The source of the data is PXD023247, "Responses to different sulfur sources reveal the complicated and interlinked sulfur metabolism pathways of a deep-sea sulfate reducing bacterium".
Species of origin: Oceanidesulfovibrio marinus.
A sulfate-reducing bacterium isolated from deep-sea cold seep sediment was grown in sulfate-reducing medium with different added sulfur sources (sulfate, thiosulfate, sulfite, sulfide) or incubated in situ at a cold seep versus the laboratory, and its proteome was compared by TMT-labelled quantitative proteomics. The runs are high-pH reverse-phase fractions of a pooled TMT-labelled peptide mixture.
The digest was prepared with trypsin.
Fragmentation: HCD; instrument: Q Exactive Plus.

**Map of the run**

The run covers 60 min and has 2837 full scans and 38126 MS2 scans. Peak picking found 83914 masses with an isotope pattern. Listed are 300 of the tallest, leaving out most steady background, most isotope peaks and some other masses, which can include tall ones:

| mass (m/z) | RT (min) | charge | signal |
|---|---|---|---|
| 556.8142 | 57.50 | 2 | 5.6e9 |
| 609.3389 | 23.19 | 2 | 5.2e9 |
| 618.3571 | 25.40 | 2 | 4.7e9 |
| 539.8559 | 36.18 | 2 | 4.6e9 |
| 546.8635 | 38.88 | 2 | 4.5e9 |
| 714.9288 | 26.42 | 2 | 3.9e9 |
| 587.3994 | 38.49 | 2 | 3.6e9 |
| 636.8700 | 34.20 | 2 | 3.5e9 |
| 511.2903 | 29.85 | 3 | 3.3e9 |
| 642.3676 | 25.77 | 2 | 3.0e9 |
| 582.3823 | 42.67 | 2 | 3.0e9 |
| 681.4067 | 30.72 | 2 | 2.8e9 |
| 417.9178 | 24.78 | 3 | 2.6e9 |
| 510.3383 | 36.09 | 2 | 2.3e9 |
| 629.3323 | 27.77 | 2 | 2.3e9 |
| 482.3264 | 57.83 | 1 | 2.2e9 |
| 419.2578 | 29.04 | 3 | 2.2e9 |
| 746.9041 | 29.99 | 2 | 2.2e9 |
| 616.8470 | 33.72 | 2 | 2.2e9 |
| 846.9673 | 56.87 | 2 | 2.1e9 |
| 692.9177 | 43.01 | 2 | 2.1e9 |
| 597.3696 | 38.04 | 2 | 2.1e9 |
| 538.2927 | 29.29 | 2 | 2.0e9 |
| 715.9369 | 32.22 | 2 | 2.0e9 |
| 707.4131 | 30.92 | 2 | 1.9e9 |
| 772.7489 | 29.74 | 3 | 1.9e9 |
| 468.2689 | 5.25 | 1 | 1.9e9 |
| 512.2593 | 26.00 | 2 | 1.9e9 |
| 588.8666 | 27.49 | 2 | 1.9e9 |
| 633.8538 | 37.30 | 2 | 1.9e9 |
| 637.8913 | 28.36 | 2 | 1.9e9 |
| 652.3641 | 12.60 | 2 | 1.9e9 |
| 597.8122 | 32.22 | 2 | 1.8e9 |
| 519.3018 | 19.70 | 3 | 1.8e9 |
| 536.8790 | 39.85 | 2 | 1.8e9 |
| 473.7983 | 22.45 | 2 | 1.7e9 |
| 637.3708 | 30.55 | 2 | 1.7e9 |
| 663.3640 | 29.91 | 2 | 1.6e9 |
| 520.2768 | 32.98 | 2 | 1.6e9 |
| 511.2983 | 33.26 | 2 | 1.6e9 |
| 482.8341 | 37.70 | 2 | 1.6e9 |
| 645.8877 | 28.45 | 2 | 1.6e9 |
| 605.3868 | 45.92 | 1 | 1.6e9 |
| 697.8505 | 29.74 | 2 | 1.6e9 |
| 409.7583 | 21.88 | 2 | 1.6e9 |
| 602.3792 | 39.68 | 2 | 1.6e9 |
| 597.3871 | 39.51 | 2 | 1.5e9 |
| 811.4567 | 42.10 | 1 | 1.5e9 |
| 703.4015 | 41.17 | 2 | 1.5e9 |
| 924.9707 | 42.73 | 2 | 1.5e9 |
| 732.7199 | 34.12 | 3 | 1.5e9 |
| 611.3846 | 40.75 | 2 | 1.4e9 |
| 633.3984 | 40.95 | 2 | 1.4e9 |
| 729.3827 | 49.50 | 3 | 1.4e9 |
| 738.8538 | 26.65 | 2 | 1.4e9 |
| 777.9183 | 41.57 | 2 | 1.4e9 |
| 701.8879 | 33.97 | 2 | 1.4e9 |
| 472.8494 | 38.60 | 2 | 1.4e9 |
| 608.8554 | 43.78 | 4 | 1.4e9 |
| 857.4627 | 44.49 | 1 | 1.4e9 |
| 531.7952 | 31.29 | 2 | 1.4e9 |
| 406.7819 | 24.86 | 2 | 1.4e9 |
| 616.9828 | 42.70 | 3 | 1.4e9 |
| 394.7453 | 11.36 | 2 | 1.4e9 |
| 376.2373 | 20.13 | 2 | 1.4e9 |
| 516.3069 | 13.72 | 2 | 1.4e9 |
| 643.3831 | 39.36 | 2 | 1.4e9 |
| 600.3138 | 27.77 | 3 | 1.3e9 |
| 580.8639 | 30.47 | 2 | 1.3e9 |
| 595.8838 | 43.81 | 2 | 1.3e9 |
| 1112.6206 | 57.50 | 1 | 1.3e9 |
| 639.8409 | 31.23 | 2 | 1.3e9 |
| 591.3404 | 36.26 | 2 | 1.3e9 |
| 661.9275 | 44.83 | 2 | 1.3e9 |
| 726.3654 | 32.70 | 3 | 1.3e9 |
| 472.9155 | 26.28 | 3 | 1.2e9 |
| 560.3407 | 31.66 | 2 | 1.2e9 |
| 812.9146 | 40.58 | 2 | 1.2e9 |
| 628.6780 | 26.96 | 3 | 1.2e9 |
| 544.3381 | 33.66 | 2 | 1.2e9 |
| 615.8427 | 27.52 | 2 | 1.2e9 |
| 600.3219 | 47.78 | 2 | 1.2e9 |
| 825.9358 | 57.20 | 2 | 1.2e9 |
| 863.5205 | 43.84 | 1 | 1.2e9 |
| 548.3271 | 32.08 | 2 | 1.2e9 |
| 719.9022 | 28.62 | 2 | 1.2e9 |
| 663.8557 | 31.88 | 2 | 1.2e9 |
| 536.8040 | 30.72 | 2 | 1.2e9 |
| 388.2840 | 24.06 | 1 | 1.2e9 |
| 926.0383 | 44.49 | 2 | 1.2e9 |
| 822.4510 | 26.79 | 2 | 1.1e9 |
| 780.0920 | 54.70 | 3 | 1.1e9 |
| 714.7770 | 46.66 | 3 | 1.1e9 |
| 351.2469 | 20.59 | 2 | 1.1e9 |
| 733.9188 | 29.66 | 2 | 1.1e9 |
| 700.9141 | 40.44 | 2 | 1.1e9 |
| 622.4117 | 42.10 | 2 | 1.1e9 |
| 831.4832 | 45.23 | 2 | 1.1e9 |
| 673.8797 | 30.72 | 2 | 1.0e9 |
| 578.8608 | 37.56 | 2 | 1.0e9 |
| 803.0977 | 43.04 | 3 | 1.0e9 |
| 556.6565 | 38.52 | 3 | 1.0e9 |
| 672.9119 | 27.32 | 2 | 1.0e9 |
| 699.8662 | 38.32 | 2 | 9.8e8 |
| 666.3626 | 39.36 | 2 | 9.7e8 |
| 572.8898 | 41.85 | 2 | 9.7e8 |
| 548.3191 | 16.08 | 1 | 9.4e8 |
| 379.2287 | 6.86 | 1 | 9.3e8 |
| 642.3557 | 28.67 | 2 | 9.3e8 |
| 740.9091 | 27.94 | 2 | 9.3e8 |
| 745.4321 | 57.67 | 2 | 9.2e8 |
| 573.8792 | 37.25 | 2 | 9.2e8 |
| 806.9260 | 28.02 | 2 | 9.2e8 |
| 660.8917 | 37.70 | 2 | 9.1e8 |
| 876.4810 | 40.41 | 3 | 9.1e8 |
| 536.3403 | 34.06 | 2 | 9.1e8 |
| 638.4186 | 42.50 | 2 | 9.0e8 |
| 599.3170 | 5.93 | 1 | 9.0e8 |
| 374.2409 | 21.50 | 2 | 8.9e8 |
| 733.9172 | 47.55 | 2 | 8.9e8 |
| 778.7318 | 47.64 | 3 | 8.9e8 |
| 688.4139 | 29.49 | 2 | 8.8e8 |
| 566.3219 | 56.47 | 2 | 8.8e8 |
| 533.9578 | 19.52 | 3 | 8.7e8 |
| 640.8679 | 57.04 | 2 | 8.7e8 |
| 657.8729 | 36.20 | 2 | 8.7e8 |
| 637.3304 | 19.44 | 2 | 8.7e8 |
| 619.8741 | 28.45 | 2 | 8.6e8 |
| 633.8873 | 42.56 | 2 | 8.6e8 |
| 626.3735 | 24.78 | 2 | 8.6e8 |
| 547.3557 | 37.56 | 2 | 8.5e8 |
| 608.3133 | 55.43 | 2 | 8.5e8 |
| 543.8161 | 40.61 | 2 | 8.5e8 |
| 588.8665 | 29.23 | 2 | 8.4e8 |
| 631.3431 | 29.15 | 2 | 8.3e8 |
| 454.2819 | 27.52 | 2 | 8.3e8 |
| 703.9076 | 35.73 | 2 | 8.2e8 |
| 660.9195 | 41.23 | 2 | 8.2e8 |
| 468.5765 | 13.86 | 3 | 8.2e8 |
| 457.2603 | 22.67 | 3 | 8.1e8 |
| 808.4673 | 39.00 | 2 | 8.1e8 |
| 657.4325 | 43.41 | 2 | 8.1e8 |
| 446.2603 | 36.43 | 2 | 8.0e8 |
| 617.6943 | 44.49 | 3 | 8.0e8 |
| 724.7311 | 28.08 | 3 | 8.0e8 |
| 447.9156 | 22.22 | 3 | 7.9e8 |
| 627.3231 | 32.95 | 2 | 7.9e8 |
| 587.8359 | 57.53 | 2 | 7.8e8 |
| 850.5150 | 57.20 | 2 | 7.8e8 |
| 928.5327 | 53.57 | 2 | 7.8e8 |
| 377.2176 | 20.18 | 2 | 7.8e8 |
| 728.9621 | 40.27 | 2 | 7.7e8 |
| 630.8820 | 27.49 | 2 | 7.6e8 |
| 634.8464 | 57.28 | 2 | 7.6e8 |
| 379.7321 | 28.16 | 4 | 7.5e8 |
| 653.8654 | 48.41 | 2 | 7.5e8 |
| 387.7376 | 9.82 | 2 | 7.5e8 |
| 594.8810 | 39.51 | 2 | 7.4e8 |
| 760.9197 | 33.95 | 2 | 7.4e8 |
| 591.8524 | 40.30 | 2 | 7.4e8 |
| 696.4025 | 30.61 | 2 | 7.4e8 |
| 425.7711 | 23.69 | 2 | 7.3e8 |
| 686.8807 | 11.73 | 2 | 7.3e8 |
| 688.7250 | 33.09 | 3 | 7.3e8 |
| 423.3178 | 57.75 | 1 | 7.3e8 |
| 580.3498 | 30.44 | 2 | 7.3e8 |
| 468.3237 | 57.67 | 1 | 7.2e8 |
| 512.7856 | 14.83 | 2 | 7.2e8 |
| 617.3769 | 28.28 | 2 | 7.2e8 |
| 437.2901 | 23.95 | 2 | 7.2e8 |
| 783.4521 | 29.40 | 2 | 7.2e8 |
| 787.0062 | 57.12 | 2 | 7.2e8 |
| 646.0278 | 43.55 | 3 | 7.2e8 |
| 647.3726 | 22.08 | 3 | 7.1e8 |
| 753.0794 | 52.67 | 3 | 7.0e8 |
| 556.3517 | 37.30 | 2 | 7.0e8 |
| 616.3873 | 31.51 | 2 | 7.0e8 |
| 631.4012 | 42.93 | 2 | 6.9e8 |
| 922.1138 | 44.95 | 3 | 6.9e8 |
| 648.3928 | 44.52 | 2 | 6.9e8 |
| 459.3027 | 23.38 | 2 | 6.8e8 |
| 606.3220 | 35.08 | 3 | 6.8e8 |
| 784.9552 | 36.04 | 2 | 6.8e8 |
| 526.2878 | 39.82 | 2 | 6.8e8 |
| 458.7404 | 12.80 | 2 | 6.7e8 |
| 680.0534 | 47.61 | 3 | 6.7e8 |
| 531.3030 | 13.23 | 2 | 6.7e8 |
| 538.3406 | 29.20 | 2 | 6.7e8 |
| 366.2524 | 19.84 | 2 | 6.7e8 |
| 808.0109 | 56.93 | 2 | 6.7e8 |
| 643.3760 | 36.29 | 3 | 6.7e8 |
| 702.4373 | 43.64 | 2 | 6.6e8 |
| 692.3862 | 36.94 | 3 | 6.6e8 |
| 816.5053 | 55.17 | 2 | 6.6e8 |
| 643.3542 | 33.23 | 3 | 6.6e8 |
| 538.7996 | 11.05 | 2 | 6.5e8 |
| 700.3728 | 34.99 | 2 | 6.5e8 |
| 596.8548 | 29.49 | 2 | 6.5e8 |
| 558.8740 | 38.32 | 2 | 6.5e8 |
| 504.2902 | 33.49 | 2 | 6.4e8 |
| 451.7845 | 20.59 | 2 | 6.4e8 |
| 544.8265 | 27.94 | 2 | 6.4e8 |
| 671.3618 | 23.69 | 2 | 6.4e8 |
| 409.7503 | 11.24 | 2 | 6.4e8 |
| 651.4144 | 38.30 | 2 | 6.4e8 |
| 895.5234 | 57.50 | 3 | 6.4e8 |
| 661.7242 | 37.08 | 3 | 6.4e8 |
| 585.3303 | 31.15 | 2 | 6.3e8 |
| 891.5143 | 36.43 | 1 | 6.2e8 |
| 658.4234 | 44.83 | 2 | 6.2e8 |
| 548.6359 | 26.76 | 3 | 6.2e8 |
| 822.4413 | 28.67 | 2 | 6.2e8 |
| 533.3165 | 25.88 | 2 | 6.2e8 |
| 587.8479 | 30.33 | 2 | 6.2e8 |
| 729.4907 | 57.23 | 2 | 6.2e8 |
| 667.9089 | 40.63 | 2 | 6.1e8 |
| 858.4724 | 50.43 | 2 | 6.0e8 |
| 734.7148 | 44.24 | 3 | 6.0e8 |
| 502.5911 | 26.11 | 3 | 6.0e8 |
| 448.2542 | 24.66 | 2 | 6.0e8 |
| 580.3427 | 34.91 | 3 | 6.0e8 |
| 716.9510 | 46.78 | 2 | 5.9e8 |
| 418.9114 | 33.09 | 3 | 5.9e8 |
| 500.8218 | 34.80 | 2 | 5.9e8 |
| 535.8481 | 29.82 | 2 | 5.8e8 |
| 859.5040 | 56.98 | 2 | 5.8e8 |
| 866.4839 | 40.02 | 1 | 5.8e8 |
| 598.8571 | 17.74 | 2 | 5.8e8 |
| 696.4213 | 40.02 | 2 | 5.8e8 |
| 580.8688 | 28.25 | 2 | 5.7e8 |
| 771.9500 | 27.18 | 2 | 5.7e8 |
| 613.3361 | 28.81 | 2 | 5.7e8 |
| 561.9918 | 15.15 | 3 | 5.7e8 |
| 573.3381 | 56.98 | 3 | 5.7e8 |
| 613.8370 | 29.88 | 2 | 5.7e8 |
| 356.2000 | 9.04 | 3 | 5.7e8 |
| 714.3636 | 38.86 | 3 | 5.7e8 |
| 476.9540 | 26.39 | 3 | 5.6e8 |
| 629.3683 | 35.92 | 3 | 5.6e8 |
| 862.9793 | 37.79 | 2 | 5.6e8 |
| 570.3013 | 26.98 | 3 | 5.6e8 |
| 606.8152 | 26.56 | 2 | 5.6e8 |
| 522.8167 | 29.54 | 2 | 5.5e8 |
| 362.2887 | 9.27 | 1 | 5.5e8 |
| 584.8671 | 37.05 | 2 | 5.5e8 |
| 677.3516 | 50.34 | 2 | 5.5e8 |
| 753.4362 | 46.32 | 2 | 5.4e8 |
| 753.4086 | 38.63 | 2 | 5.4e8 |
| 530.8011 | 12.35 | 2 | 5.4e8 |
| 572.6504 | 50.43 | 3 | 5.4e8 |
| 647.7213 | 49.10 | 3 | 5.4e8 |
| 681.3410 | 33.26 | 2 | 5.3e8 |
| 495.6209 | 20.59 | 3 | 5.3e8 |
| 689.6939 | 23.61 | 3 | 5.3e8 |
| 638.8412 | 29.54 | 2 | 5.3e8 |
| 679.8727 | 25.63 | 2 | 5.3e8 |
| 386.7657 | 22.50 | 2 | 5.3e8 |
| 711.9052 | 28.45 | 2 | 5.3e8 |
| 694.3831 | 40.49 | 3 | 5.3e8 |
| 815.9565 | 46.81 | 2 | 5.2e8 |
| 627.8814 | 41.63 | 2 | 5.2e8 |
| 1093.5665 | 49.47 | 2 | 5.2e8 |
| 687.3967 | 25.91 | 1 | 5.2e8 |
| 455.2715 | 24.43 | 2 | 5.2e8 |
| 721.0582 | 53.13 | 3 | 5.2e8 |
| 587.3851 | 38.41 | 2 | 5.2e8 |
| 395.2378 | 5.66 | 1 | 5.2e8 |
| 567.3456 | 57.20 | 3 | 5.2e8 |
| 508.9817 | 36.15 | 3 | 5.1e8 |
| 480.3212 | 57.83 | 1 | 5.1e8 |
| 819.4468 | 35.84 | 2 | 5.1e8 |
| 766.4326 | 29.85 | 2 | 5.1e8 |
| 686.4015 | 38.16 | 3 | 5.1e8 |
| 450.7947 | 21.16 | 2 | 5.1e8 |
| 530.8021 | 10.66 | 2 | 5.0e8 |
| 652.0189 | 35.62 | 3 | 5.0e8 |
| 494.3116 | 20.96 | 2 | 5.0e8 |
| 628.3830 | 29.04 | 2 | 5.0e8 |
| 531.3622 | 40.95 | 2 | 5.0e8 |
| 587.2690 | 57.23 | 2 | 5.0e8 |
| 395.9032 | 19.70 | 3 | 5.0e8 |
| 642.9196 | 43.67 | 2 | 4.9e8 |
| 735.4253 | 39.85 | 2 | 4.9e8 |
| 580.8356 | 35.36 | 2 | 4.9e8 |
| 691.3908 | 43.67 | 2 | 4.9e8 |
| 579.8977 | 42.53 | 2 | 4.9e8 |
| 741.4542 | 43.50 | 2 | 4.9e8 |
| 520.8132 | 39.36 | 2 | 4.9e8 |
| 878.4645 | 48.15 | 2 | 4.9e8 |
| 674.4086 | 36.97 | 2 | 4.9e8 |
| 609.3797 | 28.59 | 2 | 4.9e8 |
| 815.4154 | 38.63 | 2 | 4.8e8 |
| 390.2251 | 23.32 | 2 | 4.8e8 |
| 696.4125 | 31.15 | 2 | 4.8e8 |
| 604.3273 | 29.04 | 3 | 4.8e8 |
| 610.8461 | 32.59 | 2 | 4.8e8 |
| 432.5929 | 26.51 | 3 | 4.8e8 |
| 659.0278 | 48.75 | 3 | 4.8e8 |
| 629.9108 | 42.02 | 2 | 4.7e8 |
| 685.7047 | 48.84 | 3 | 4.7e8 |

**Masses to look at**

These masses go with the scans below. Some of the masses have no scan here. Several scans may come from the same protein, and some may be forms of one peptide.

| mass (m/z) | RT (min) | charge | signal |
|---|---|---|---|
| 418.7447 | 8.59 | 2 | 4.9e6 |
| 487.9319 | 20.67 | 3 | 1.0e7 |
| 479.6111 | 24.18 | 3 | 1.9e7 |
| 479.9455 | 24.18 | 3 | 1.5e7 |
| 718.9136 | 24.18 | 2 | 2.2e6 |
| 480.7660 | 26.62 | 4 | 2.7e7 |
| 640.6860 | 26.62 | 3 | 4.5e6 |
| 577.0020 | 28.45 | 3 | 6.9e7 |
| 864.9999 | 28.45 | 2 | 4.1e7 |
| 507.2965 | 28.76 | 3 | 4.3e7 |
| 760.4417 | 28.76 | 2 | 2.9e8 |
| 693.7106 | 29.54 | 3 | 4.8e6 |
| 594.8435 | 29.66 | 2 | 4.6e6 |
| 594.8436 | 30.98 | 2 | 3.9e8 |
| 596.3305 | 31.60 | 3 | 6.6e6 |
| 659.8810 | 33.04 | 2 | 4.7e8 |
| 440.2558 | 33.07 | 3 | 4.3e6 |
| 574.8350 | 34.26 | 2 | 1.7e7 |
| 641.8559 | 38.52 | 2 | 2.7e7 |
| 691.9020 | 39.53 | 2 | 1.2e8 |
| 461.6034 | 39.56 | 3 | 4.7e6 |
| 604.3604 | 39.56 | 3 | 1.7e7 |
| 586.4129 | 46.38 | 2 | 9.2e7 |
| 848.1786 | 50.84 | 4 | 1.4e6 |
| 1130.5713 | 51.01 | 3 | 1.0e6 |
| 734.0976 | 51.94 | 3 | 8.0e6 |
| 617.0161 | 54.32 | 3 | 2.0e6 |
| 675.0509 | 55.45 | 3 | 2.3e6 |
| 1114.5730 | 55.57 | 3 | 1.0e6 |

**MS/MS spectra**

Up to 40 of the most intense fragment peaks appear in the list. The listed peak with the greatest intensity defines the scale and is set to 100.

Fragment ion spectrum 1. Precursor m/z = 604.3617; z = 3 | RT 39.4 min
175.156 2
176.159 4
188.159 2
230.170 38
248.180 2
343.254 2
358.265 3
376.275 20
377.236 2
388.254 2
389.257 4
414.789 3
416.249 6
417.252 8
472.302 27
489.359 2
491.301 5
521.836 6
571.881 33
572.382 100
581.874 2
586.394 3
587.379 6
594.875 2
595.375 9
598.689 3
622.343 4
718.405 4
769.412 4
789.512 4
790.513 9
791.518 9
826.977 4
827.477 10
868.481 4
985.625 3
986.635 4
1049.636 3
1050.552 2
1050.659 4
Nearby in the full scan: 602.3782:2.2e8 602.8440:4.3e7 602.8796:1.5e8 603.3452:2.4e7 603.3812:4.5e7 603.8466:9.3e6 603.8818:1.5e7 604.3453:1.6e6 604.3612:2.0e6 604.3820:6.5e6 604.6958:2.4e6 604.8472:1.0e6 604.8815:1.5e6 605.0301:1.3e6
Assignment: (tmt)-K(tmt)LQDVFMDK(tmt)
How sure: 99%
Ion assignments: 230.170 [intact tag], 358.265 [y1-H2O], 376.275 [y1], 414.789 [b3^2+], 472.302 [b4^2+], 491.301 [y2], 521.836 [b5^2+], 595.375 [b6^2+], 598.689 [precursor-NH3^3+], 622.343 [y3], 718.405 [b8^2+], 769.412 [y4], 868.481 [y5]

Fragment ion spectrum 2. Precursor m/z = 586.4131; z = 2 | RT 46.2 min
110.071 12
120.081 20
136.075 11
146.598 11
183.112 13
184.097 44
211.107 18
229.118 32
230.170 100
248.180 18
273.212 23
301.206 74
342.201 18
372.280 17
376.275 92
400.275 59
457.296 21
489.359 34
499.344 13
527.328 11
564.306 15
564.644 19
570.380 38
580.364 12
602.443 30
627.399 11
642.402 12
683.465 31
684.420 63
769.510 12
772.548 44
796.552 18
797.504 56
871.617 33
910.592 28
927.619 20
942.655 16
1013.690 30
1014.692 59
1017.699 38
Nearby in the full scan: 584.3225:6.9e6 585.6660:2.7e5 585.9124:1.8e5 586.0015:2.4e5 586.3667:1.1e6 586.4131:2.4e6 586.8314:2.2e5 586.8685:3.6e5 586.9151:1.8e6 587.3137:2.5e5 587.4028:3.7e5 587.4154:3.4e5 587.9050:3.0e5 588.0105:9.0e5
Assignment: (tmt)-AVGLLLK(tmt)
How sure: 98%
Ion assignments: 230.170 [intact tag], 273.212 [a1], 301.206 [b1], 372.280 [a2], 376.275 [y1], 400.275 [b2], 457.296 [b3], 489.359 [y2], 570.380 [b4], 602.443 [y3], 683.465 [b5], 772.548 [y5], 796.552 [b6], 871.617 [y6]

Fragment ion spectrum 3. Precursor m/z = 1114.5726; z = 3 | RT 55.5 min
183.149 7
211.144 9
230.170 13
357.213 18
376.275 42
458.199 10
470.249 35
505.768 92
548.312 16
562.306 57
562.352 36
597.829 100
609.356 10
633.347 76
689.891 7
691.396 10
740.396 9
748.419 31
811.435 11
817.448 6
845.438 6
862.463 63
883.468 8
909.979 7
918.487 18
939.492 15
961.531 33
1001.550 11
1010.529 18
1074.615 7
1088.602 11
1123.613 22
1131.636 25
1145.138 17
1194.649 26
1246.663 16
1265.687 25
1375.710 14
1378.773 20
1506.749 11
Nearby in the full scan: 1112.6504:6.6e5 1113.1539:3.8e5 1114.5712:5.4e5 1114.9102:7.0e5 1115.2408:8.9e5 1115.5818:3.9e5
Assignment: (tmt)-IEHMAQALAAIGNTNAMEDGLVNGEWK(tmt)
How sure: 99%
Ion assignments: 230.170 [intact tag], 376.275 [y1], 470.249 [b6^2+], 505.768 [b7^2+], 562.306 [b8^2+], 562.352 [y2], 597.829 [b9^2+], 609.356 [b3], 633.347 [b10^2+], 689.891 [b11^2+], 691.396 [y3], 740.396 [b4], 748.419 [y4], 811.435 [b5], 845.438 [y5-NH3], 862.463 [y5], 909.979 [b16-NH3^2+], 918.487 [b16^2+], 939.492 [b6], 961.531 [y6], 1010.529 [b7], 1074.615 [y7], 1123.613 [b8], 1131.636 [y8], 1194.649 [b9], 1246.663 [y9], 1265.687 [b10], 1375.710 [y10], 1378.773 [b11], 1506.749 [y11]

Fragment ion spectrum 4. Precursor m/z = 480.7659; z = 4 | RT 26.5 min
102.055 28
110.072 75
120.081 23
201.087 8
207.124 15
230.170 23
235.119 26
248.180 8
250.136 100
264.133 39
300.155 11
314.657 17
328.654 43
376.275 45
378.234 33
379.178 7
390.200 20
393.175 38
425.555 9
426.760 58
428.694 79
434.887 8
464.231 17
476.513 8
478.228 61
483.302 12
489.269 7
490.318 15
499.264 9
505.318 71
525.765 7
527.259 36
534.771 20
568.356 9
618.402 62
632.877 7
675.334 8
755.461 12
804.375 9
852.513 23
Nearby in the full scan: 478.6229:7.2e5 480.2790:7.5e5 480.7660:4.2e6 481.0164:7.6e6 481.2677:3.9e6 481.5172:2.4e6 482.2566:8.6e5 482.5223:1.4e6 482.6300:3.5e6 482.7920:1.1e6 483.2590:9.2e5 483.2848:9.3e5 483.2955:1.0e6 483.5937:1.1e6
Assignment: (tmt)-C(cam)HEEAVLPHLEK(tmt)
How sure: 99%
Ion assignments: 102.055 [imm. E], 110.072 [imm. H], 201.087 [internal EA], 207.124 [internal PH-CO], 230.170 [intact tag], 235.119 [internal PH], 264.133 [b2^2+], 300.155 [internal EAV], 328.654 [b3^2+], 376.275 [y1], 378.234 [y4^2+], 390.200 [b1], 393.175 [b4^2+], 426.760 [y5^2+], 428.694 [b5^2+], 434.887 [b9^3+], 476.513 [precursor-NH3^4+], 478.228 [b6^2+], 483.302 [y6^2+], 499.264 [a2], 505.318 [y2], 525.765 [b7-H2O^2+], 527.259 [b2], 534.771 [b7^2+], 568.356 [y8^2+], 618.402 [y3], 632.877 [y9^2+], 755.461 [y4], 852.513 [y5]

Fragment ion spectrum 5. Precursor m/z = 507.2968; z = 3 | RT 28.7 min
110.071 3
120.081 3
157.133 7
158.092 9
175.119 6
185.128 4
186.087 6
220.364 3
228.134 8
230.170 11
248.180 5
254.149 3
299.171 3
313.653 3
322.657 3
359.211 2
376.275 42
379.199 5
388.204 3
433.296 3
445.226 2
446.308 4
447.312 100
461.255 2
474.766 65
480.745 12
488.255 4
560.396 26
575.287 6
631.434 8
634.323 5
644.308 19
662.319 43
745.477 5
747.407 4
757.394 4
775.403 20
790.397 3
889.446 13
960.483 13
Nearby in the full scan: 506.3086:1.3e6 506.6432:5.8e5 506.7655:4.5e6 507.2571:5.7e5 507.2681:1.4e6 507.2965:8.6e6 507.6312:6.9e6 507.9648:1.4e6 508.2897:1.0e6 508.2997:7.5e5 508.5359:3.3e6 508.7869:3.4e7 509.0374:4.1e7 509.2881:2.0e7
Assignment: (tmt)-EESSINALAK(tmt)
How sure: 99%
Ion assignments: 157.133 [internal AL-CO], 158.092 [internal NA-CO], 185.128 [internal AL], 186.087 [internal NA], 228.134 [internal IN], 230.170 [intact tag], 299.171 [internal INA], 359.211 [b1], 376.275 [y1], 447.312 [y2], 488.255 [b2], 560.396 [y3], 575.287 [b3], 631.434 [y4], 634.323 [a4], 644.308 [b4-H2O], 662.319 [b4], 745.477 [y5], 747.407 [a5], 757.394 [b5-H2O], 775.403 [b5], 889.446 [b6], 960.483 [b7]

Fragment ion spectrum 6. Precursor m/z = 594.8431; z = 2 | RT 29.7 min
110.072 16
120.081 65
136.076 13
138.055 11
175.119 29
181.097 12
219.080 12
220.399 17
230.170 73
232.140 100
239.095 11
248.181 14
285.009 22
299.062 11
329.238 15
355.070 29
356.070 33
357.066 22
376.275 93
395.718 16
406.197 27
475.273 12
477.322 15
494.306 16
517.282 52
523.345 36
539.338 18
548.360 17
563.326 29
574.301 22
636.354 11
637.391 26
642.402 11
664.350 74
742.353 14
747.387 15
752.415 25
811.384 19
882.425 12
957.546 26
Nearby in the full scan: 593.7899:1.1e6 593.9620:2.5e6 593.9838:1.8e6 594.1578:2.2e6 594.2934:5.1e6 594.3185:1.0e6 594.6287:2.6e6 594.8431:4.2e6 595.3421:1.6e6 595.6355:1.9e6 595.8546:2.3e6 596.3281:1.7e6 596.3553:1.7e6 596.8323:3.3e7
Assignment: (tmt)-VALESLDGR
How sure: 99%
Ion assignments: 175.119 [y1], 230.170 [intact tag], 232.140 [y2], 329.238 [b1], 642.402 [b4], 957.546 [b7]

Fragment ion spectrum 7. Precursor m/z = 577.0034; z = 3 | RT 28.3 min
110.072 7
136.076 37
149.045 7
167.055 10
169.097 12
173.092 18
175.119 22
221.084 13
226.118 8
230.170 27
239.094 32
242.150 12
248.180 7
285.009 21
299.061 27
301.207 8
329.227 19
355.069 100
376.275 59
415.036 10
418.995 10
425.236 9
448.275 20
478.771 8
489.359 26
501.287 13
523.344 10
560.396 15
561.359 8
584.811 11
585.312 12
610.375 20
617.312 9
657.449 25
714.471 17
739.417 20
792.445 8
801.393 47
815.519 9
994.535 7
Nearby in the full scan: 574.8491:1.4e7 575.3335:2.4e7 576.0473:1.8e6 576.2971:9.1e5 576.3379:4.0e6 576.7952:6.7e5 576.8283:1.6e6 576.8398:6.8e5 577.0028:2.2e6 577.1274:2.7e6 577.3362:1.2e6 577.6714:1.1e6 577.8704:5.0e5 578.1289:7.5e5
Assignment: (tmt)-AAEQGDITGPAIK(tmt)
How sure: 99%
Ion assignments: 226.118 [internal GPA], 230.170 [intact tag], 301.207 [b1], 329.227 [y4^2+], 376.275 [y1], 489.359 [y2], 501.287 [b3], 560.396 [y3], 657.449 [y4], 714.471 [y5], 801.393 [b6], 815.519 [y6]

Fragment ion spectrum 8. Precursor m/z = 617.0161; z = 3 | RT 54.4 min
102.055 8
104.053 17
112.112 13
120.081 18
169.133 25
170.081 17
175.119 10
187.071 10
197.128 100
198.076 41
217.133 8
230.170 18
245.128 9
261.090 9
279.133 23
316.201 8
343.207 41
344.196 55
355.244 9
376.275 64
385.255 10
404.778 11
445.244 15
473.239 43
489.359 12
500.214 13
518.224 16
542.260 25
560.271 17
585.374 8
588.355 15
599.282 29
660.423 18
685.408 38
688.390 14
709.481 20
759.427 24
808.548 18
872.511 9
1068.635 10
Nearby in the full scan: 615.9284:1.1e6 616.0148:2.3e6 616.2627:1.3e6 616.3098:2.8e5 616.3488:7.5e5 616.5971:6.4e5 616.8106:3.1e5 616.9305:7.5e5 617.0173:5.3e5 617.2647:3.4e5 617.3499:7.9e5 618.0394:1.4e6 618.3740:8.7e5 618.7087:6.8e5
Assignment: (tmt)-MIVDALGEMGNIK(tmt)
How sure: 99%
Ion assignments: 102.055 [imm. E], 104.053 [imm. M], 230.170 [intact tag], 376.275 [y1], 489.359 [y2], 660.423 [y4], 688.390 [b4], 759.427 [b5], 872.511 [b6]

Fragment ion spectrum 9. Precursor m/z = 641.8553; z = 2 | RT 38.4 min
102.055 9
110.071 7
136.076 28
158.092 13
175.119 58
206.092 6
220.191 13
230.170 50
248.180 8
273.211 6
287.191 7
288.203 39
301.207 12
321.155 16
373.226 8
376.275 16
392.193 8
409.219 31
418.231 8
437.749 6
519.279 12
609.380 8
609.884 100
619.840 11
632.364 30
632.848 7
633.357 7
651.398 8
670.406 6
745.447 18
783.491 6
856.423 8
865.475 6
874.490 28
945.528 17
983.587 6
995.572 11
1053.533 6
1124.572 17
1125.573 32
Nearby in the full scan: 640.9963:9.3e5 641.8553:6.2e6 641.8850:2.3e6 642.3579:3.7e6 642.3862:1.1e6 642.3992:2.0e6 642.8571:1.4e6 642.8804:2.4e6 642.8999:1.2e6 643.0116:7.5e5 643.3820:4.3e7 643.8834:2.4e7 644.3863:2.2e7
Assignment: (tmt)-GMTILEAYR
How sure: 99%
Ion assignments: 102.055 [imm. E], 136.076 [imm. Y], 158.092 [y1-NH3], 175.119 [y1], 230.170 [intact tag], 287.191 [b1], 321.155 [y2-NH3], 392.193 [y3-NH3], 409.219 [y3], 418.231 [b2], 519.279 [b3], 632.364 [b4], 632.848 [precursor-H2O^2+], 745.447 [b5], 865.475 [y7], 874.490 [b6], 945.528 [b7]

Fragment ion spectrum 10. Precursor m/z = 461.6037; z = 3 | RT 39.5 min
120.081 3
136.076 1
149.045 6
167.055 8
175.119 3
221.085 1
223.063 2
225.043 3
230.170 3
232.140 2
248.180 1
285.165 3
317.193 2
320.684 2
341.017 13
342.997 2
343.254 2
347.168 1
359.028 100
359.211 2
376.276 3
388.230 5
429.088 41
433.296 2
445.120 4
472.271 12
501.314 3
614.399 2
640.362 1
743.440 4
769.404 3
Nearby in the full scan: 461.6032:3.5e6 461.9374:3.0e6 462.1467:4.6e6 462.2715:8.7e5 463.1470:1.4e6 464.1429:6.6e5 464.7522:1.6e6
Assignment: (tmt)-GANPAELLAAAR
How sure: 90%
Ion assignments: 175.119 [y1], 230.170 [intact tag], 317.193 [y3], 388.230 [y4], 472.271 [b3], 501.314 [y5], 614.399 [y6], 640.362 [b5], 743.440 [y7], 769.404 [b6]

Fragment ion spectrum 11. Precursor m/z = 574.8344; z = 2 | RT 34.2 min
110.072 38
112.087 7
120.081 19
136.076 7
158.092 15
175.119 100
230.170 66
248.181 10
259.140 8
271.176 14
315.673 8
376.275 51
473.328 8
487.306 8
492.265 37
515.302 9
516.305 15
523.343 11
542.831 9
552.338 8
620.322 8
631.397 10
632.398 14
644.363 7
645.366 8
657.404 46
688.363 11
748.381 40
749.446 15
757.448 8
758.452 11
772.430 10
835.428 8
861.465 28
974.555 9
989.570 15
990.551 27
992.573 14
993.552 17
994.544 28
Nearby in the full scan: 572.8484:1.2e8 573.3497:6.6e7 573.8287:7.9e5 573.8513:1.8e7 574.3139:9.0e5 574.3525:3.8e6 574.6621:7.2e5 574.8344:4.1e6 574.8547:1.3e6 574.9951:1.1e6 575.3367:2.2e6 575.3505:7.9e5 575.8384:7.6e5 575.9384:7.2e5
Assignment: (tmt)-FDAGQIIR
How sure: 99%
Ion assignments: 112.087 [imm. R-NH3], 120.081 [imm. F], 158.092 [y1-NH3], 175.119 [y1], 230.170 [intact tag], 271.176 [y2-NH3], 492.265 [b2], 620.322 [b4], 657.404 [y6], 748.381 [b5], 772.430 [y7], 861.465 [b6], 974.555 [b7]

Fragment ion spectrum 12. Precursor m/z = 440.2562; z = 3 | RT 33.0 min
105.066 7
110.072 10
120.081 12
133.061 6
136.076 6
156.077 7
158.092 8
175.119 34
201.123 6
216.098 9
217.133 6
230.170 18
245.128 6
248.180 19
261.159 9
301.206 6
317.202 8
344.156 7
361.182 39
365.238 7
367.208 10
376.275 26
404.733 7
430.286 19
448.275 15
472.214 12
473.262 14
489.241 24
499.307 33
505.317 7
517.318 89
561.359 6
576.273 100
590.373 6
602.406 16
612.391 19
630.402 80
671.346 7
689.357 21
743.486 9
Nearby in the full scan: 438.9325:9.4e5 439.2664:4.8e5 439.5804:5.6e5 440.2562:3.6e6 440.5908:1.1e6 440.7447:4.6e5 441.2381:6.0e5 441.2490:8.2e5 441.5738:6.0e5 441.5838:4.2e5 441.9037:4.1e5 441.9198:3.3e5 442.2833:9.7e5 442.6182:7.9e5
Assignment: (tmt)-SLSLLSQGER
How sure: 99%
Ion assignments: 158.092 [y1-NH3], 175.119 [y1], 201.123 [internal LS], 216.098 [internal SQ], 230.170 [intact tag], 317.202 [b1], 344.156 [y3-NH3], 361.182 [y3], 430.286 [b2], 472.214 [y4-NH3], 489.241 [y4], 499.307 [b3-H2O], 517.318 [b3], 576.273 [y5], 602.406 [a4], 612.391 [b4-H2O], 630.402 [b4], 671.346 [y6-H2O], 689.357 [y6], 743.486 [b5]

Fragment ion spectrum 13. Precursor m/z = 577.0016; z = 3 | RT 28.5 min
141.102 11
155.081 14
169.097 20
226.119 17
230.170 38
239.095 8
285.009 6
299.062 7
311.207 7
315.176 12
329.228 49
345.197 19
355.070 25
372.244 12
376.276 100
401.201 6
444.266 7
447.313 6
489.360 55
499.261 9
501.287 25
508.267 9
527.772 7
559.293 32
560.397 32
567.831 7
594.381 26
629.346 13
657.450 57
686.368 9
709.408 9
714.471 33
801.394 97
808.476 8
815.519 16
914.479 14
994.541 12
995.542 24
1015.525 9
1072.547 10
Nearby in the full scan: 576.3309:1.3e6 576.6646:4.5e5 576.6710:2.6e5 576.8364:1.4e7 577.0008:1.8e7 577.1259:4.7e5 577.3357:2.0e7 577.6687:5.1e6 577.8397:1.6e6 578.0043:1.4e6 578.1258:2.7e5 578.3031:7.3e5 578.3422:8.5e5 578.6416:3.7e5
Same precursor as scan 7 and at about the same time. Recurring here: scan 7's b6, y1, y2, y3, y4, y4^2+, y5 and y6.
Assignment: (tmt)-AAEQGDITGPAIK(tmt)
How sure: 99%
Ion assignments: 141.102 [internal PA-CO], 155.081 [internal GP], 169.097 [internal PA], 226.119 [internal GPA], 230.170 [intact tag], 329.228 [y4^2+], 372.244 [b2], 376.276 [y1], 489.360 [y2], 501.287 [b3], 560.397 [y3], 629.346 [b4], 657.450 [y4], 686.368 [b5], 714.471 [y5], 801.394 [b6], 815.519 [y6], 914.479 [b7], 1015.525 [b8], 1072.547 [b9]

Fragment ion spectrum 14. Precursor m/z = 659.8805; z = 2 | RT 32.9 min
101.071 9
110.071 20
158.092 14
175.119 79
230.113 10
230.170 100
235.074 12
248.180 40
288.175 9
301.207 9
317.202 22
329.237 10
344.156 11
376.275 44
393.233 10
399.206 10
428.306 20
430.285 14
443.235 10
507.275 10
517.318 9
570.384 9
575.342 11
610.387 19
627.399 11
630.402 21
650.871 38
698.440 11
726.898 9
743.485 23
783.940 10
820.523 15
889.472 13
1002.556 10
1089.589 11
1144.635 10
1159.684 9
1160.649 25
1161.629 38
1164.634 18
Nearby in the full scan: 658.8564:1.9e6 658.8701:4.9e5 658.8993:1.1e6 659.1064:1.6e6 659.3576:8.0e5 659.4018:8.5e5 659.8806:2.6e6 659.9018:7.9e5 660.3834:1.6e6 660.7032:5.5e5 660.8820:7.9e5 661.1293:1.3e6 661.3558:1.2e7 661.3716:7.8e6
The same neutral mass as scan 12, in a different charge state and at about the same time. Recurring here: scan 12's b1, b2, b3, b4, b5 and y1.
Assignment: (tmt)-SLSLLSQGER
How sure: 99%
Ion assignments: 101.071 [imm. Q], 158.092 [y1-NH3], 175.119 [y1], 230.170 [intact tag], 317.202 [b1], 344.156 [y3-NH3], 430.285 [b2], 517.318 [b3], 630.402 [b4], 650.871 [precursor-H2O^2+], 743.485 [b5], 889.472 [y8], 1002.556 [y9], 1144.635 [b9]

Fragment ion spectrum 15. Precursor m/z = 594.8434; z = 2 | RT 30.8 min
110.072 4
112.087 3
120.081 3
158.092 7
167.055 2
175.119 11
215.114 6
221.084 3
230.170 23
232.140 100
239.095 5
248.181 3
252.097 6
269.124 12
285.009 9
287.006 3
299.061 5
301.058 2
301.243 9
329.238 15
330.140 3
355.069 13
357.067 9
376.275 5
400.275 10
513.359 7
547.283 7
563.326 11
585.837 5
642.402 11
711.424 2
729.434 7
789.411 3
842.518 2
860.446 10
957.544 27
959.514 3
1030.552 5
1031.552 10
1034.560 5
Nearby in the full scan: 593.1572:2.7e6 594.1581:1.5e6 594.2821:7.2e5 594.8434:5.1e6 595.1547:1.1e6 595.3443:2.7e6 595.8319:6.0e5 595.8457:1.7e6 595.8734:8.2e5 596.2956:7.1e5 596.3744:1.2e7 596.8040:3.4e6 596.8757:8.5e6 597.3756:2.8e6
The same precursor as scan 6. Recurring here: that scan's b1, b4, b7, y1 and y2.
Assignment: (tmt)-VALESLDGR
How sure: 99%
Ion assignments: 112.087 [imm. R-NH3], 158.092 [y1-NH3], 175.119 [y1], 215.114 [y2-NH3], 230.170 [intact tag], 232.140 [y2], 301.243 [a1], 329.238 [b1], 330.140 [y3-NH3], 400.275 [b2], 513.359 [b3], 547.283 [y5], 585.837 [precursor-H2O^2+], 642.402 [b4], 711.424 [b5-H2O], 729.434 [b5], 789.411 [y7], 842.518 [b6], 860.446 [y8], 957.544 [b7]

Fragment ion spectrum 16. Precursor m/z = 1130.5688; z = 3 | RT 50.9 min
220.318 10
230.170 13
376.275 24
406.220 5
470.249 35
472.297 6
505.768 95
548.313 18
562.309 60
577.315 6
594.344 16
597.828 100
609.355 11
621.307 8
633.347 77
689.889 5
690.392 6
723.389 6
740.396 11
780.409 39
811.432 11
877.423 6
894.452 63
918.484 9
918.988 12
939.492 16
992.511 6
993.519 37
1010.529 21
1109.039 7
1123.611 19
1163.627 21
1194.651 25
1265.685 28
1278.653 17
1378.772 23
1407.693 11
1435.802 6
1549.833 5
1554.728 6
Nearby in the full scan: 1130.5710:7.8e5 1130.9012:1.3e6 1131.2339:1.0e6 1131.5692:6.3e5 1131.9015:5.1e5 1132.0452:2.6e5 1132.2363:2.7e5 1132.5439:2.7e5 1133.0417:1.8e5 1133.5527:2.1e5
Against scan 3, the neutral mass is about 47.99 Da heavier. Recurring here: scan 3's b9, b9^2+, b10, b10^2+, b11, b11^2+, b16^2+ and y1. Shifted by that mass: that scan's y11 to 1554.728.
Assignment: (tmt)-IEHMAQALAAIGNTNAM(ox)EDGLVNGEW(diox)K(tmt)
How sure: 90%
Ion assignments: 230.170 [intact tag], 376.275 [y1], 406.220 [b5^2+], 470.249 [b6^2+], 472.297 [b2], 505.768 [b7^2+], 562.309 [b8^2+], 577.315 [y2-NH3], 594.344 [y2], 597.828 [b9^2+], 609.355 [b3], 633.347 [b10^2+], 689.889 [b11^2+], 690.392 [b11^2+ isotope], 723.389 [y3], 740.396 [b4], 780.409 [y4], 811.432 [b5], 877.423 [y5-NH3], 894.452 [y5], 918.484 [b16^2+], 918.988 [b16^2+ isotope], 939.492 [b6], 992.511 [b7-H2O], 993.519 [y6], 1010.529 [b7], 1123.611 [b8], 1163.627 [y8], 1194.651 [b9], 1265.685 [b10], 1278.653 [y9], 1378.772 [b11], 1407.693 [y10], 1435.802 [b12], 1549.833 [b13], 1554.728 [y11]

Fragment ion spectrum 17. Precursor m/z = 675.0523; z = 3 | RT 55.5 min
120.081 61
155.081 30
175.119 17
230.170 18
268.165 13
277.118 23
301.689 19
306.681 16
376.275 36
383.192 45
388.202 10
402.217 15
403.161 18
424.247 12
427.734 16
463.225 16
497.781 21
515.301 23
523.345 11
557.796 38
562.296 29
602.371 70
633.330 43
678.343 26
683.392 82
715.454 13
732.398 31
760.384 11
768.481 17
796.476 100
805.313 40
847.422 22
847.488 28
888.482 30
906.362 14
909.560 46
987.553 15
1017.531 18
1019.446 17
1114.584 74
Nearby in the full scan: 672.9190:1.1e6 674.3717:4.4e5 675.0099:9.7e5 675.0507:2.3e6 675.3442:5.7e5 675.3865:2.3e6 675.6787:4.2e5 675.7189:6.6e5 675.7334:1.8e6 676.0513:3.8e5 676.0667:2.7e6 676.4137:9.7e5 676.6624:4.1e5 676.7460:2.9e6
Assignment: (tmt)-GDLPALLPGLDVAVNSSR
How sure: 99%
Ion assignments: 155.081 [internal PG], 175.119 [y1], 230.170 [intact tag], 268.165 [internal LPG], 383.192 [internal PGLD], 402.217 [b2], 463.225 [y4], 515.301 [b3], 557.796 [y11^2+], 562.296 [y5], 633.330 [y6], 683.392 [b5], 732.398 [y7], 768.481 [a6], 796.476 [b6], 847.422 [y8], 909.560 [b7], 1017.531 [y10], 1114.584 [y11]

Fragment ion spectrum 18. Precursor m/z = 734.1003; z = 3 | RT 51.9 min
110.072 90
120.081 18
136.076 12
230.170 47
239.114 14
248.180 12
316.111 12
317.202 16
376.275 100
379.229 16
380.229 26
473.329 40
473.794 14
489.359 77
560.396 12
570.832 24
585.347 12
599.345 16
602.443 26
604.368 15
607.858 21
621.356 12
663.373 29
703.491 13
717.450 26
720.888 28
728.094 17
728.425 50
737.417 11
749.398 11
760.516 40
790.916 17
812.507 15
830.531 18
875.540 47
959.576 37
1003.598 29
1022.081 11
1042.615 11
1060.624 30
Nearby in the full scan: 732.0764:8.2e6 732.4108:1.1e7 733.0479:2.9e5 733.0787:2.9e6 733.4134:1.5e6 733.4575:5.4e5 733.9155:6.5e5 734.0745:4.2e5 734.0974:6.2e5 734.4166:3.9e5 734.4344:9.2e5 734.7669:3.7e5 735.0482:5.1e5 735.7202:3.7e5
Assignment: (tmt)-FLNLLETHQDGTILK(tmt)
How sure: 99%
Ion assignments: 110.072 [imm. H], 120.081 [imm. F], 230.170 [intact tag], 239.114 [internal TH], 376.275 [y1], 489.359 [y2], 570.832 [y8^2+], 599.345 [b8^2+], 602.443 [y3], 604.368 [b3], 621.356 [y9^2+], 663.373 [b9^2+], 703.491 [y4], 717.450 [b4], 720.888 [b10^2+], 728.094 [precursor-H2O^3+], 728.425 [precursor-NH3^3+], 749.398 [b11^2+], 760.516 [y5], 790.916 [b12-H2O^2+], 830.531 [b5], 875.540 [y6], 959.576 [b6], 1003.598 [y7], 1042.615 [b7-H2O], 1060.624 [b7]

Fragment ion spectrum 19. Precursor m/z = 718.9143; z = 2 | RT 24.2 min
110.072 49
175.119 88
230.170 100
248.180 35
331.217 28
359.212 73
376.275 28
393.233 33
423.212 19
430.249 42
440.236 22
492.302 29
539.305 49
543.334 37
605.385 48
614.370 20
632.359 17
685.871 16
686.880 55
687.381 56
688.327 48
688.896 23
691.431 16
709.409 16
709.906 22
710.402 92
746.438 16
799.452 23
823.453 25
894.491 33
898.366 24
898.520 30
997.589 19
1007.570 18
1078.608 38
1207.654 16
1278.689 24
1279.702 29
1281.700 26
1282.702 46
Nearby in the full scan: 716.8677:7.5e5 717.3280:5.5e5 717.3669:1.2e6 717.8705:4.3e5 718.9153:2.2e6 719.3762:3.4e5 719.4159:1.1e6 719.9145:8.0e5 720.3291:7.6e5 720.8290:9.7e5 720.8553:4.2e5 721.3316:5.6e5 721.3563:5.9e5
Assignment: (tmt)-EALANAVVHGAR
How sure: 99%
Ion assignments: 110.072 [imm. H], 175.119 [y1], 230.170 [intact tag], 331.217 [a1], 359.212 [b1], 423.212 [y4-NH3], 430.249 [b2], 440.236 [y4], 539.305 [y5], 543.334 [b3], 614.370 [b4], 709.409 [y7], 709.906 [precursor-H2O^2+], 710.402 [precursor-NH3^2+], 799.452 [b6], 823.453 [y8], 894.491 [y9], 898.520 [b7], 997.589 [b8], 1007.570 [y10], 1078.608 [y11]

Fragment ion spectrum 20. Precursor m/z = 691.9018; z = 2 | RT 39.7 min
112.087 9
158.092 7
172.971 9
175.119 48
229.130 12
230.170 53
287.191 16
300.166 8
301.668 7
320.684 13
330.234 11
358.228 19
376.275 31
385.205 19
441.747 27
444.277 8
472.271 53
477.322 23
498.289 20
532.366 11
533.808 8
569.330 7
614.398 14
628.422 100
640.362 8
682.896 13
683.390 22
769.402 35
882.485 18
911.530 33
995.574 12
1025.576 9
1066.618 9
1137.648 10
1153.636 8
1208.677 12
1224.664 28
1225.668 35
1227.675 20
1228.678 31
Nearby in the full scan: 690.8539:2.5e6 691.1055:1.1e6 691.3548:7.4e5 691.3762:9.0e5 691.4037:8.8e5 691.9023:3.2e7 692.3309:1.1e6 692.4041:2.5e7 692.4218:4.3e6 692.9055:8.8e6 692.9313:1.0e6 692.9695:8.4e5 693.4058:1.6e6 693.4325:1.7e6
The same neutral mass as scan 10, in a different charge state and at about the same time. Shared peaks include that scan's b3, b5, b6, y1 and y6.
Assignment: (tmt)-GANPAELLAAAR
How sure: 99%
Ion assignments: 112.087 [imm. R-NH3], 158.092 [y1-NH3], 175.119 [y1], 229.130 [y2-NH3], 230.170 [intact tag], 287.191 [b1], 300.166 [y3-NH3], 330.234 [a2], 358.228 [b2], 444.277 [a3], 472.271 [b3], 569.330 [b4], 614.398 [y6], 640.362 [b5], 682.896 [precursor-H2O^2+], 683.390 [precursor-NH3^2+], 769.402 [b6], 882.485 [b7], 911.530 [y9], 995.574 [b8], 1025.576 [y10], 1066.618 [b9], 1137.648 [b10], 1208.677 [b11]

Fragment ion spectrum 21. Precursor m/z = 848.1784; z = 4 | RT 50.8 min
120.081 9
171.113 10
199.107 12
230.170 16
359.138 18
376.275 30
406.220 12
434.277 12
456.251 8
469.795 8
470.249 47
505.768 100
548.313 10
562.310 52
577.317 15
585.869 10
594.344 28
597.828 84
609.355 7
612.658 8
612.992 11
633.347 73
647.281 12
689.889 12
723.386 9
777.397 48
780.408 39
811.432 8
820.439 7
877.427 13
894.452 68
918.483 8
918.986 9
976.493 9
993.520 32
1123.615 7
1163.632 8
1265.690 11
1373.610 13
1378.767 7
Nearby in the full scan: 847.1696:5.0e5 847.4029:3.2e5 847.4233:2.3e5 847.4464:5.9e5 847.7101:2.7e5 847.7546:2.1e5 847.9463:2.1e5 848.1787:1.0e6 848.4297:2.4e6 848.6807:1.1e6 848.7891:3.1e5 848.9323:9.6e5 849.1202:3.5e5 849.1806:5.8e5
Same neutral mass as scan 16, in a different charge state and at about the same time. Shared peaks include that scan's b16^2+, y1, y2, y3, y4, y5, y6 and y8.
Assignment: (tmt)-IEHMAQALAAIGNTNAM(ox)EDGLVNGEW(diox)K(tmt)
How sure: 90%
Ion assignments: 171.113 [internal IG], 230.170 [intact tag], 376.275 [y1], 406.220 [b5^2+], 470.249 [b6^2+], 505.768 [b7^2+], 562.310 [b8^2+], 577.317 [y2-NH3], 594.344 [y2], 597.828 [b9^2+], 609.355 [b3], 633.347 [b10^2+], 689.889 [b11^2+], 723.386 [y3], 780.408 [y4], 811.432 [b5], 877.427 [y5-NH3], 894.452 [y5], 918.483 [b16^2+], 918.986 [b16^2+ isotope], 976.493 [y6-NH3], 993.520 [y6], 1123.615 [b8], 1163.632 [y8], 1265.690 [b10], 1378.767 [b11]

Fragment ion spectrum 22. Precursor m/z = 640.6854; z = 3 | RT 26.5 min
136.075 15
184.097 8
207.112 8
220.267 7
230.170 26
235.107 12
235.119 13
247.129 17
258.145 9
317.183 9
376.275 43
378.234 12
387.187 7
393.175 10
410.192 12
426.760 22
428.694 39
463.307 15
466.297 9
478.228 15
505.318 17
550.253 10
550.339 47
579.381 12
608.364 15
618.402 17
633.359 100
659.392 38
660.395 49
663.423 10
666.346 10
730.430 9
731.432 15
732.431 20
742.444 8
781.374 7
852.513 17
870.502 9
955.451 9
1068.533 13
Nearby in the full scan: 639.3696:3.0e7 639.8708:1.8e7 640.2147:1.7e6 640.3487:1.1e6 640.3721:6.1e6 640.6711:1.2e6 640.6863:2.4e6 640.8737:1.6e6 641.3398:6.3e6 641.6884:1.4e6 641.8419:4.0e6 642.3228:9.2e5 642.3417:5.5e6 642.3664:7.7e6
Same neutral mass as scan 4, at another charge and at about the same time. Recurring here: that scan's b5^2+, b6^2+, y1, y2, y3, y4^2+, y5 and y5^2+.
Assignment: (tmt)-C(cam)HEEAVLPHLEK(tmt)
How sure: 99%
Ion assignments: 230.170 [intact tag], 376.275 [y1], 378.234 [y4^2+], 393.175 [b4^2+], 426.760 [y5^2+], 428.694 [b5^2+], 478.228 [b6^2+], 505.318 [y2], 618.402 [y3], 852.513 [y5], 955.451 [b6], 1068.533 [b7]

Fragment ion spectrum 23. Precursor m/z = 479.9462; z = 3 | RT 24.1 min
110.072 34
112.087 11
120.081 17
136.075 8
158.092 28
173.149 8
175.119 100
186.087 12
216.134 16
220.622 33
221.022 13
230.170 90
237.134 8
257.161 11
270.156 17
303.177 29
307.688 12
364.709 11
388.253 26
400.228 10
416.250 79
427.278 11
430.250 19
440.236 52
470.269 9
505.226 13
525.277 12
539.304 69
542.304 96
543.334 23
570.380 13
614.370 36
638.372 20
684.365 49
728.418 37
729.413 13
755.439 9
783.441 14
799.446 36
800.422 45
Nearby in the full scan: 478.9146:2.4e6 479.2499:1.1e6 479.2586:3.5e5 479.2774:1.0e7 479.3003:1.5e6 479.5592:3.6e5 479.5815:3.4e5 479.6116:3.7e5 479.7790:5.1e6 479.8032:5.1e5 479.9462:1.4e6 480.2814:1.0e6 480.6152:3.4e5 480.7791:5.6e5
Assignment: (tmt)-EALANAVVHGAR via the M+1 peak
How sure: 99%
Ion assignments: 110.072 [imm. H], 112.087 [imm. R-NH3], 158.092 [y1-NH3], 175.119 [y1], 186.087 [internal AN], 220.622 [y4^2+], 230.170 [intact tag], 237.134 [internal VH], 270.156 [y5^2+], 303.177 [y3], 430.250 [b2], 440.236 [y4], 539.304 [y5], 543.334 [b3], 614.370 [b4], 638.372 [y6], 728.418 [b5], 799.446 [b6]

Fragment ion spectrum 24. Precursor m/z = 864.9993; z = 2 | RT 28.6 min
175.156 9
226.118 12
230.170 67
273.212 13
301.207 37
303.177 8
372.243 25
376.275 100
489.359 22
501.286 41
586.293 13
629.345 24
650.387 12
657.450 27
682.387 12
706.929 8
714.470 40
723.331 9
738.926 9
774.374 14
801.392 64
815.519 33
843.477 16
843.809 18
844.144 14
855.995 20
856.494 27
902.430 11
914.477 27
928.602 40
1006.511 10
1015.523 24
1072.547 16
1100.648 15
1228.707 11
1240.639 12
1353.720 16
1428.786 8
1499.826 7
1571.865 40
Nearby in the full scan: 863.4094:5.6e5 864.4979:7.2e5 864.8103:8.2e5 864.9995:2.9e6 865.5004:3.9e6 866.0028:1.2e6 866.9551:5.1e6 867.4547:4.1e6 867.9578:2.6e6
Same neutral mass as scan 13, in a different charge state and at about the same time. Shared peaks include that scan's b7, b8, b9, y1, y2, y4, y5 and y6.
Assignment: (tmt)-AAEQGDITGPAIK(tmt)
How sure: 99%
Ion assignments: 226.118 [internal GPA], 230.170 [intact tag], 273.212 [a1], 301.207 [b1], 372.243 [b2], 376.275 [y1], 489.359 [y2], 501.286 [b3], 629.345 [b4], 657.450 [y4], 714.470 [y5], 801.392 [b6], 815.519 [y6], 855.995 [precursor-H2O^2+], 856.494 [precursor-H2O^2+ isotope], 914.477 [b7], 928.602 [y7], 1015.523 [b8], 1072.547 [b9], 1100.648 [y9], 1228.707 [y10], 1240.639 [b11], 1353.720 [b12], 1428.786 [y12]

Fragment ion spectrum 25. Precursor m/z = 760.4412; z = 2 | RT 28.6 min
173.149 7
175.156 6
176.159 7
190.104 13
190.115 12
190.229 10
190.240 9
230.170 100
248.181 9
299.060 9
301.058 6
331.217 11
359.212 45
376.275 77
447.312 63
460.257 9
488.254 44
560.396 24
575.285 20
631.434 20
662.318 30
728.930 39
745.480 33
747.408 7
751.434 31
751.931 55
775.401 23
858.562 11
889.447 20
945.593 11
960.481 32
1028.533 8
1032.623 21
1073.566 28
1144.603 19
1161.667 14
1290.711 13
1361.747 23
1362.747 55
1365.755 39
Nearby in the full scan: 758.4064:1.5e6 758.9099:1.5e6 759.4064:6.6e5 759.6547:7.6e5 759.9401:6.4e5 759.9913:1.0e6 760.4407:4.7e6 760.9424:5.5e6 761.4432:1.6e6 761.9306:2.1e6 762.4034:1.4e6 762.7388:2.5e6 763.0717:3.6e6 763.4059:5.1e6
The same neutral mass as scan 5, in a different charge state and at about the same time. Recurring here: scan 5's b5, b6, b7, y1, y2, y3, y4 and y5.
Assignment: (tmt)-EESSINALAK(tmt)
How sure: 99%
Ion assignments: 230.170 [intact tag], 331.217 [a1], 359.212 [b1], 376.275 [y1], 447.312 [y2], 460.257 [a2], 488.254 [b2], 560.396 [y3], 575.285 [b3], 631.434 [y4], 662.318 [b4], 745.480 [y5], 747.408 [a5], 751.434 [precursor-H2O^2+], 751.931 [precursor-NH3^2+], 775.401 [b5], 858.562 [y6], 889.447 [b6], 945.593 [y7], 960.481 [b7], 1032.623 [y8], 1073.566 [b8], 1144.603 [b9], 1161.667 [y9]

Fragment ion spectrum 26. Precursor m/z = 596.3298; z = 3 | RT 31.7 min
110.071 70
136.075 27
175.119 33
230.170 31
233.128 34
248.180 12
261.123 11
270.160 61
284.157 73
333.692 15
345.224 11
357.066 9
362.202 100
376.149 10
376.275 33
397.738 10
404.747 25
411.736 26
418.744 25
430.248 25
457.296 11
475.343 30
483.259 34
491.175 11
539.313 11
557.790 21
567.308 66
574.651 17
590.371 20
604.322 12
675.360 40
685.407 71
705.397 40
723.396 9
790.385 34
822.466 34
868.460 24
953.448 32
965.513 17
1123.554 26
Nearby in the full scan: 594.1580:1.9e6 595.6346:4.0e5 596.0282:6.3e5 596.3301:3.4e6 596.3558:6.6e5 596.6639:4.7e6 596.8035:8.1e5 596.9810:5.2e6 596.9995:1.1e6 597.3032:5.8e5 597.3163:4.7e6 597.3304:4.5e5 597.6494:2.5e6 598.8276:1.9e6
Assignment: (tmt)-NLLDHPYDDVK(tmt)
How sure: 99%
Ion assignments: 110.071 [imm. H], 136.075 [imm. Y], 230.170 [intact tag], 376.149 [internal PYD], 376.275 [y1], 411.736 [b5^2+], 457.296 [b2], 475.343 [y2], 483.259 [y6^2+], 491.175 [internal PYDD], 590.371 [y3], 685.407 [b4], 705.397 [y4], 822.466 [b5], 868.460 [y5], 965.513 [y6]

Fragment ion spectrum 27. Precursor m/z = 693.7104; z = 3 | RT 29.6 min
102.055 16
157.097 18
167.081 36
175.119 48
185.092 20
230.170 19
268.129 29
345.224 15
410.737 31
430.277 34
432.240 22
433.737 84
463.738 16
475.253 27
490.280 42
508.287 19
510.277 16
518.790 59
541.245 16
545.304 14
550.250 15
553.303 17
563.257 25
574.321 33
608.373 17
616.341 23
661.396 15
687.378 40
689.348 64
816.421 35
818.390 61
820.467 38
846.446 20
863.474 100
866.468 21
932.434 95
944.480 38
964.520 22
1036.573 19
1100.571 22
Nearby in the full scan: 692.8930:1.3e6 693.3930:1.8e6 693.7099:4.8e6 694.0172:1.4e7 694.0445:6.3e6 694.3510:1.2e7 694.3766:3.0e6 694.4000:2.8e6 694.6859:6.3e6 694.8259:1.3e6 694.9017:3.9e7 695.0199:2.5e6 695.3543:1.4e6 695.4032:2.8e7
Assignment: (tmt)-HLQSGNLGVQEAADAALR
How sure: 99%
Ion assignments: 102.055 [imm. E], 157.097 [internal GV], 175.119 [y1], 230.170 [intact tag], 430.277 [y4], 433.737 [b6^2+], 463.738 [y9-H2O^2+], 490.280 [b7^2+], 510.277 [b8-NH3^2+], 518.790 [b8^2+], 545.304 [y5], 608.373 [b3], 616.341 [y6], 687.378 [y7], 816.421 [y8], 866.468 [b6], 944.480 [y9], 1036.573 [b8], 1100.571 [y11]

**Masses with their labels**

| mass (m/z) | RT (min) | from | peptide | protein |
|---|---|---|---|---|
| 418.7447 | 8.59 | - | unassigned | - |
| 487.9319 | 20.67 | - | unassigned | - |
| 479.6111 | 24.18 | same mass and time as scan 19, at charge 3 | (tmt)-EALANAVVHGAR | STAS domain-containing protein (A0A6P1ZQI3) |
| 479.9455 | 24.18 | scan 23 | (tmt)-EALANAVVHGAR via the M+1 peak | STAS domain-containing protein (A0A6P1ZQI3) |
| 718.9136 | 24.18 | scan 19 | (tmt)-EALANAVVHGAR | STAS domain-containing protein (A0A6P1ZQI3) |
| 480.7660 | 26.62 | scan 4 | (tmt)-C(cam)HEEAVLPHLEK(tmt) | HEAT repeat domain-containing protein (A0A6P1ZFV3) |
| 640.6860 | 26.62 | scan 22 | (tmt)-C(cam)HEEAVLPHLEK(tmt) | HEAT repeat domain-containing protein (A0A6P1ZFV3) |
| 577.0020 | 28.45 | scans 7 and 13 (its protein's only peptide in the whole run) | (tmt)-AAEQGDITGPAIK(tmt) | ABC transporter substrate-binding protein (A0ABX6NNF5) (rests on one peptide) |
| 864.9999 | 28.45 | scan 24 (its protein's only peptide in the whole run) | (tmt)-AAEQGDITGPAIK(tmt) | ABC transporter substrate-binding protein (A0ABX6NNF5) (rests on one peptide) |
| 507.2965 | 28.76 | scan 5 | (tmt)-EESSINALAK(tmt) | HEAT repeat domain-containing protein (A0A6P1ZFV3) |
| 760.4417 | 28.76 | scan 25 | (tmt)-EESSINALAK(tmt) | HEAT repeat domain-containing protein (A0A6P1ZFV3) |
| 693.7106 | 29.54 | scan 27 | (tmt)-HLQSGNLGVQEAADAALR | HEAT repeat domain-containing protein (A0A6P1ZFV3) |
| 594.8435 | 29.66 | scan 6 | (tmt)-VALESLDGR | HEAT repeat domain-containing protein (A0A6P1ZFV3) |
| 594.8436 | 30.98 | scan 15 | (tmt)-VALESLDGR | HEAT repeat domain-containing protein (A0A6P1ZFV3) |
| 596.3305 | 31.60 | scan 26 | (tmt)-NLLDHPYDDVK(tmt) | HEAT repeat domain-containing protein (A0A6P1ZFV3) |
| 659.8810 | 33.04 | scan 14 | (tmt)-SLSLLSQGER | HEAT repeat domain-containing protein (A0A6P1ZFV3) |
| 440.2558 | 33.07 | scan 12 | (tmt)-SLSLLSQGER | HEAT repeat domain-containing protein (A0A6P1ZFV3) |
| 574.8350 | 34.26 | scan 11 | (tmt)-FDAGQIIR | STAS domain-containing protein (A0A6P1ZQI3) |
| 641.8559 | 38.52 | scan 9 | (tmt)-GMTILEAYR | HEAT repeat domain-containing protein (A0A6P1ZFV3) |
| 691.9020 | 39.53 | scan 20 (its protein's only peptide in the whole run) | (tmt)-GANPAELLAAAR | Heterodisulfide reductase subunit E (A0A6P1ZQN0) (rests on one peptide) |
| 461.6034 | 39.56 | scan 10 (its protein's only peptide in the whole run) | (tmt)-GANPAELLAAAR | Heterodisulfide reductase subunit E (A0A6P1ZQN0) (rests on one peptide) |
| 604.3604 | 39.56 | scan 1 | (tmt)-K(tmt)LQDVFMDK(tmt) | HEAT repeat domain-containing protein (A0A6P1ZFV3) |
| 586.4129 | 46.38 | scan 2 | (tmt)-AVGLLLK(tmt) | HEAT repeat domain-containing protein (A0A6P1ZFV3) |
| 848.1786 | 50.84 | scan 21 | (tmt)-IEHMAQALAAIGNTNAM(ox)EDGLVNGEW(diox)K(tmt) | HEAT repeat domain-containing protein (A0A6P1ZFV3) |
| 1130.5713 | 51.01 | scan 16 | (tmt)-IEHMAQALAAIGNTNAM(ox)EDGLVNGEW(diox)K(tmt) | HEAT repeat domain-containing protein (A0A6P1ZFV3) |
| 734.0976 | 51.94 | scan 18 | (tmt)-FLNLLETHQDGTILK(tmt) | HEAT repeat domain-containing protein (A0A6P1ZFV3) |
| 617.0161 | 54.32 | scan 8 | (tmt)-MIVDALGEMGNIK(tmt) | HEAT repeat domain-containing protein (A0A6P1ZFV3) |
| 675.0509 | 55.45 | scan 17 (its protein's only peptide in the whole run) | (tmt)-GDLPALLPGLDVAVNSSR | Group 1 glycosyl transferase (A0A6P1ZGF8) (rests on one peptide) |
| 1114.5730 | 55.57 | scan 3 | (tmt)-IEHMAQALAAIGNTNAMEDGLVNGEWK(tmt) | HEAT repeat domain-containing protein (A0A6P1ZFV3) |

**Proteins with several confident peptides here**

- Scans 1, 2, 3, 4, 5, 6, 8, 9, 12, 14, 15, 16, 18, 21, 22, 25, 26 and 27: 12 peptides of HEAT repeat domain-containing protein (DQK91_12870, A0A6P1ZFV3). These scans cover residues 41-58, 185-194, 206-225, 250-259, 313-339, 341-349, 359-367, 391-405, 426-436, 500-508 and 541-552 of its 639 residues.
- Scans 11, 19 and 23: 2 peptides of STAS domain-containing protein (DQK91_02210, A0A6P1ZQI3). These scans cover residues 90-109 of its 282 residues.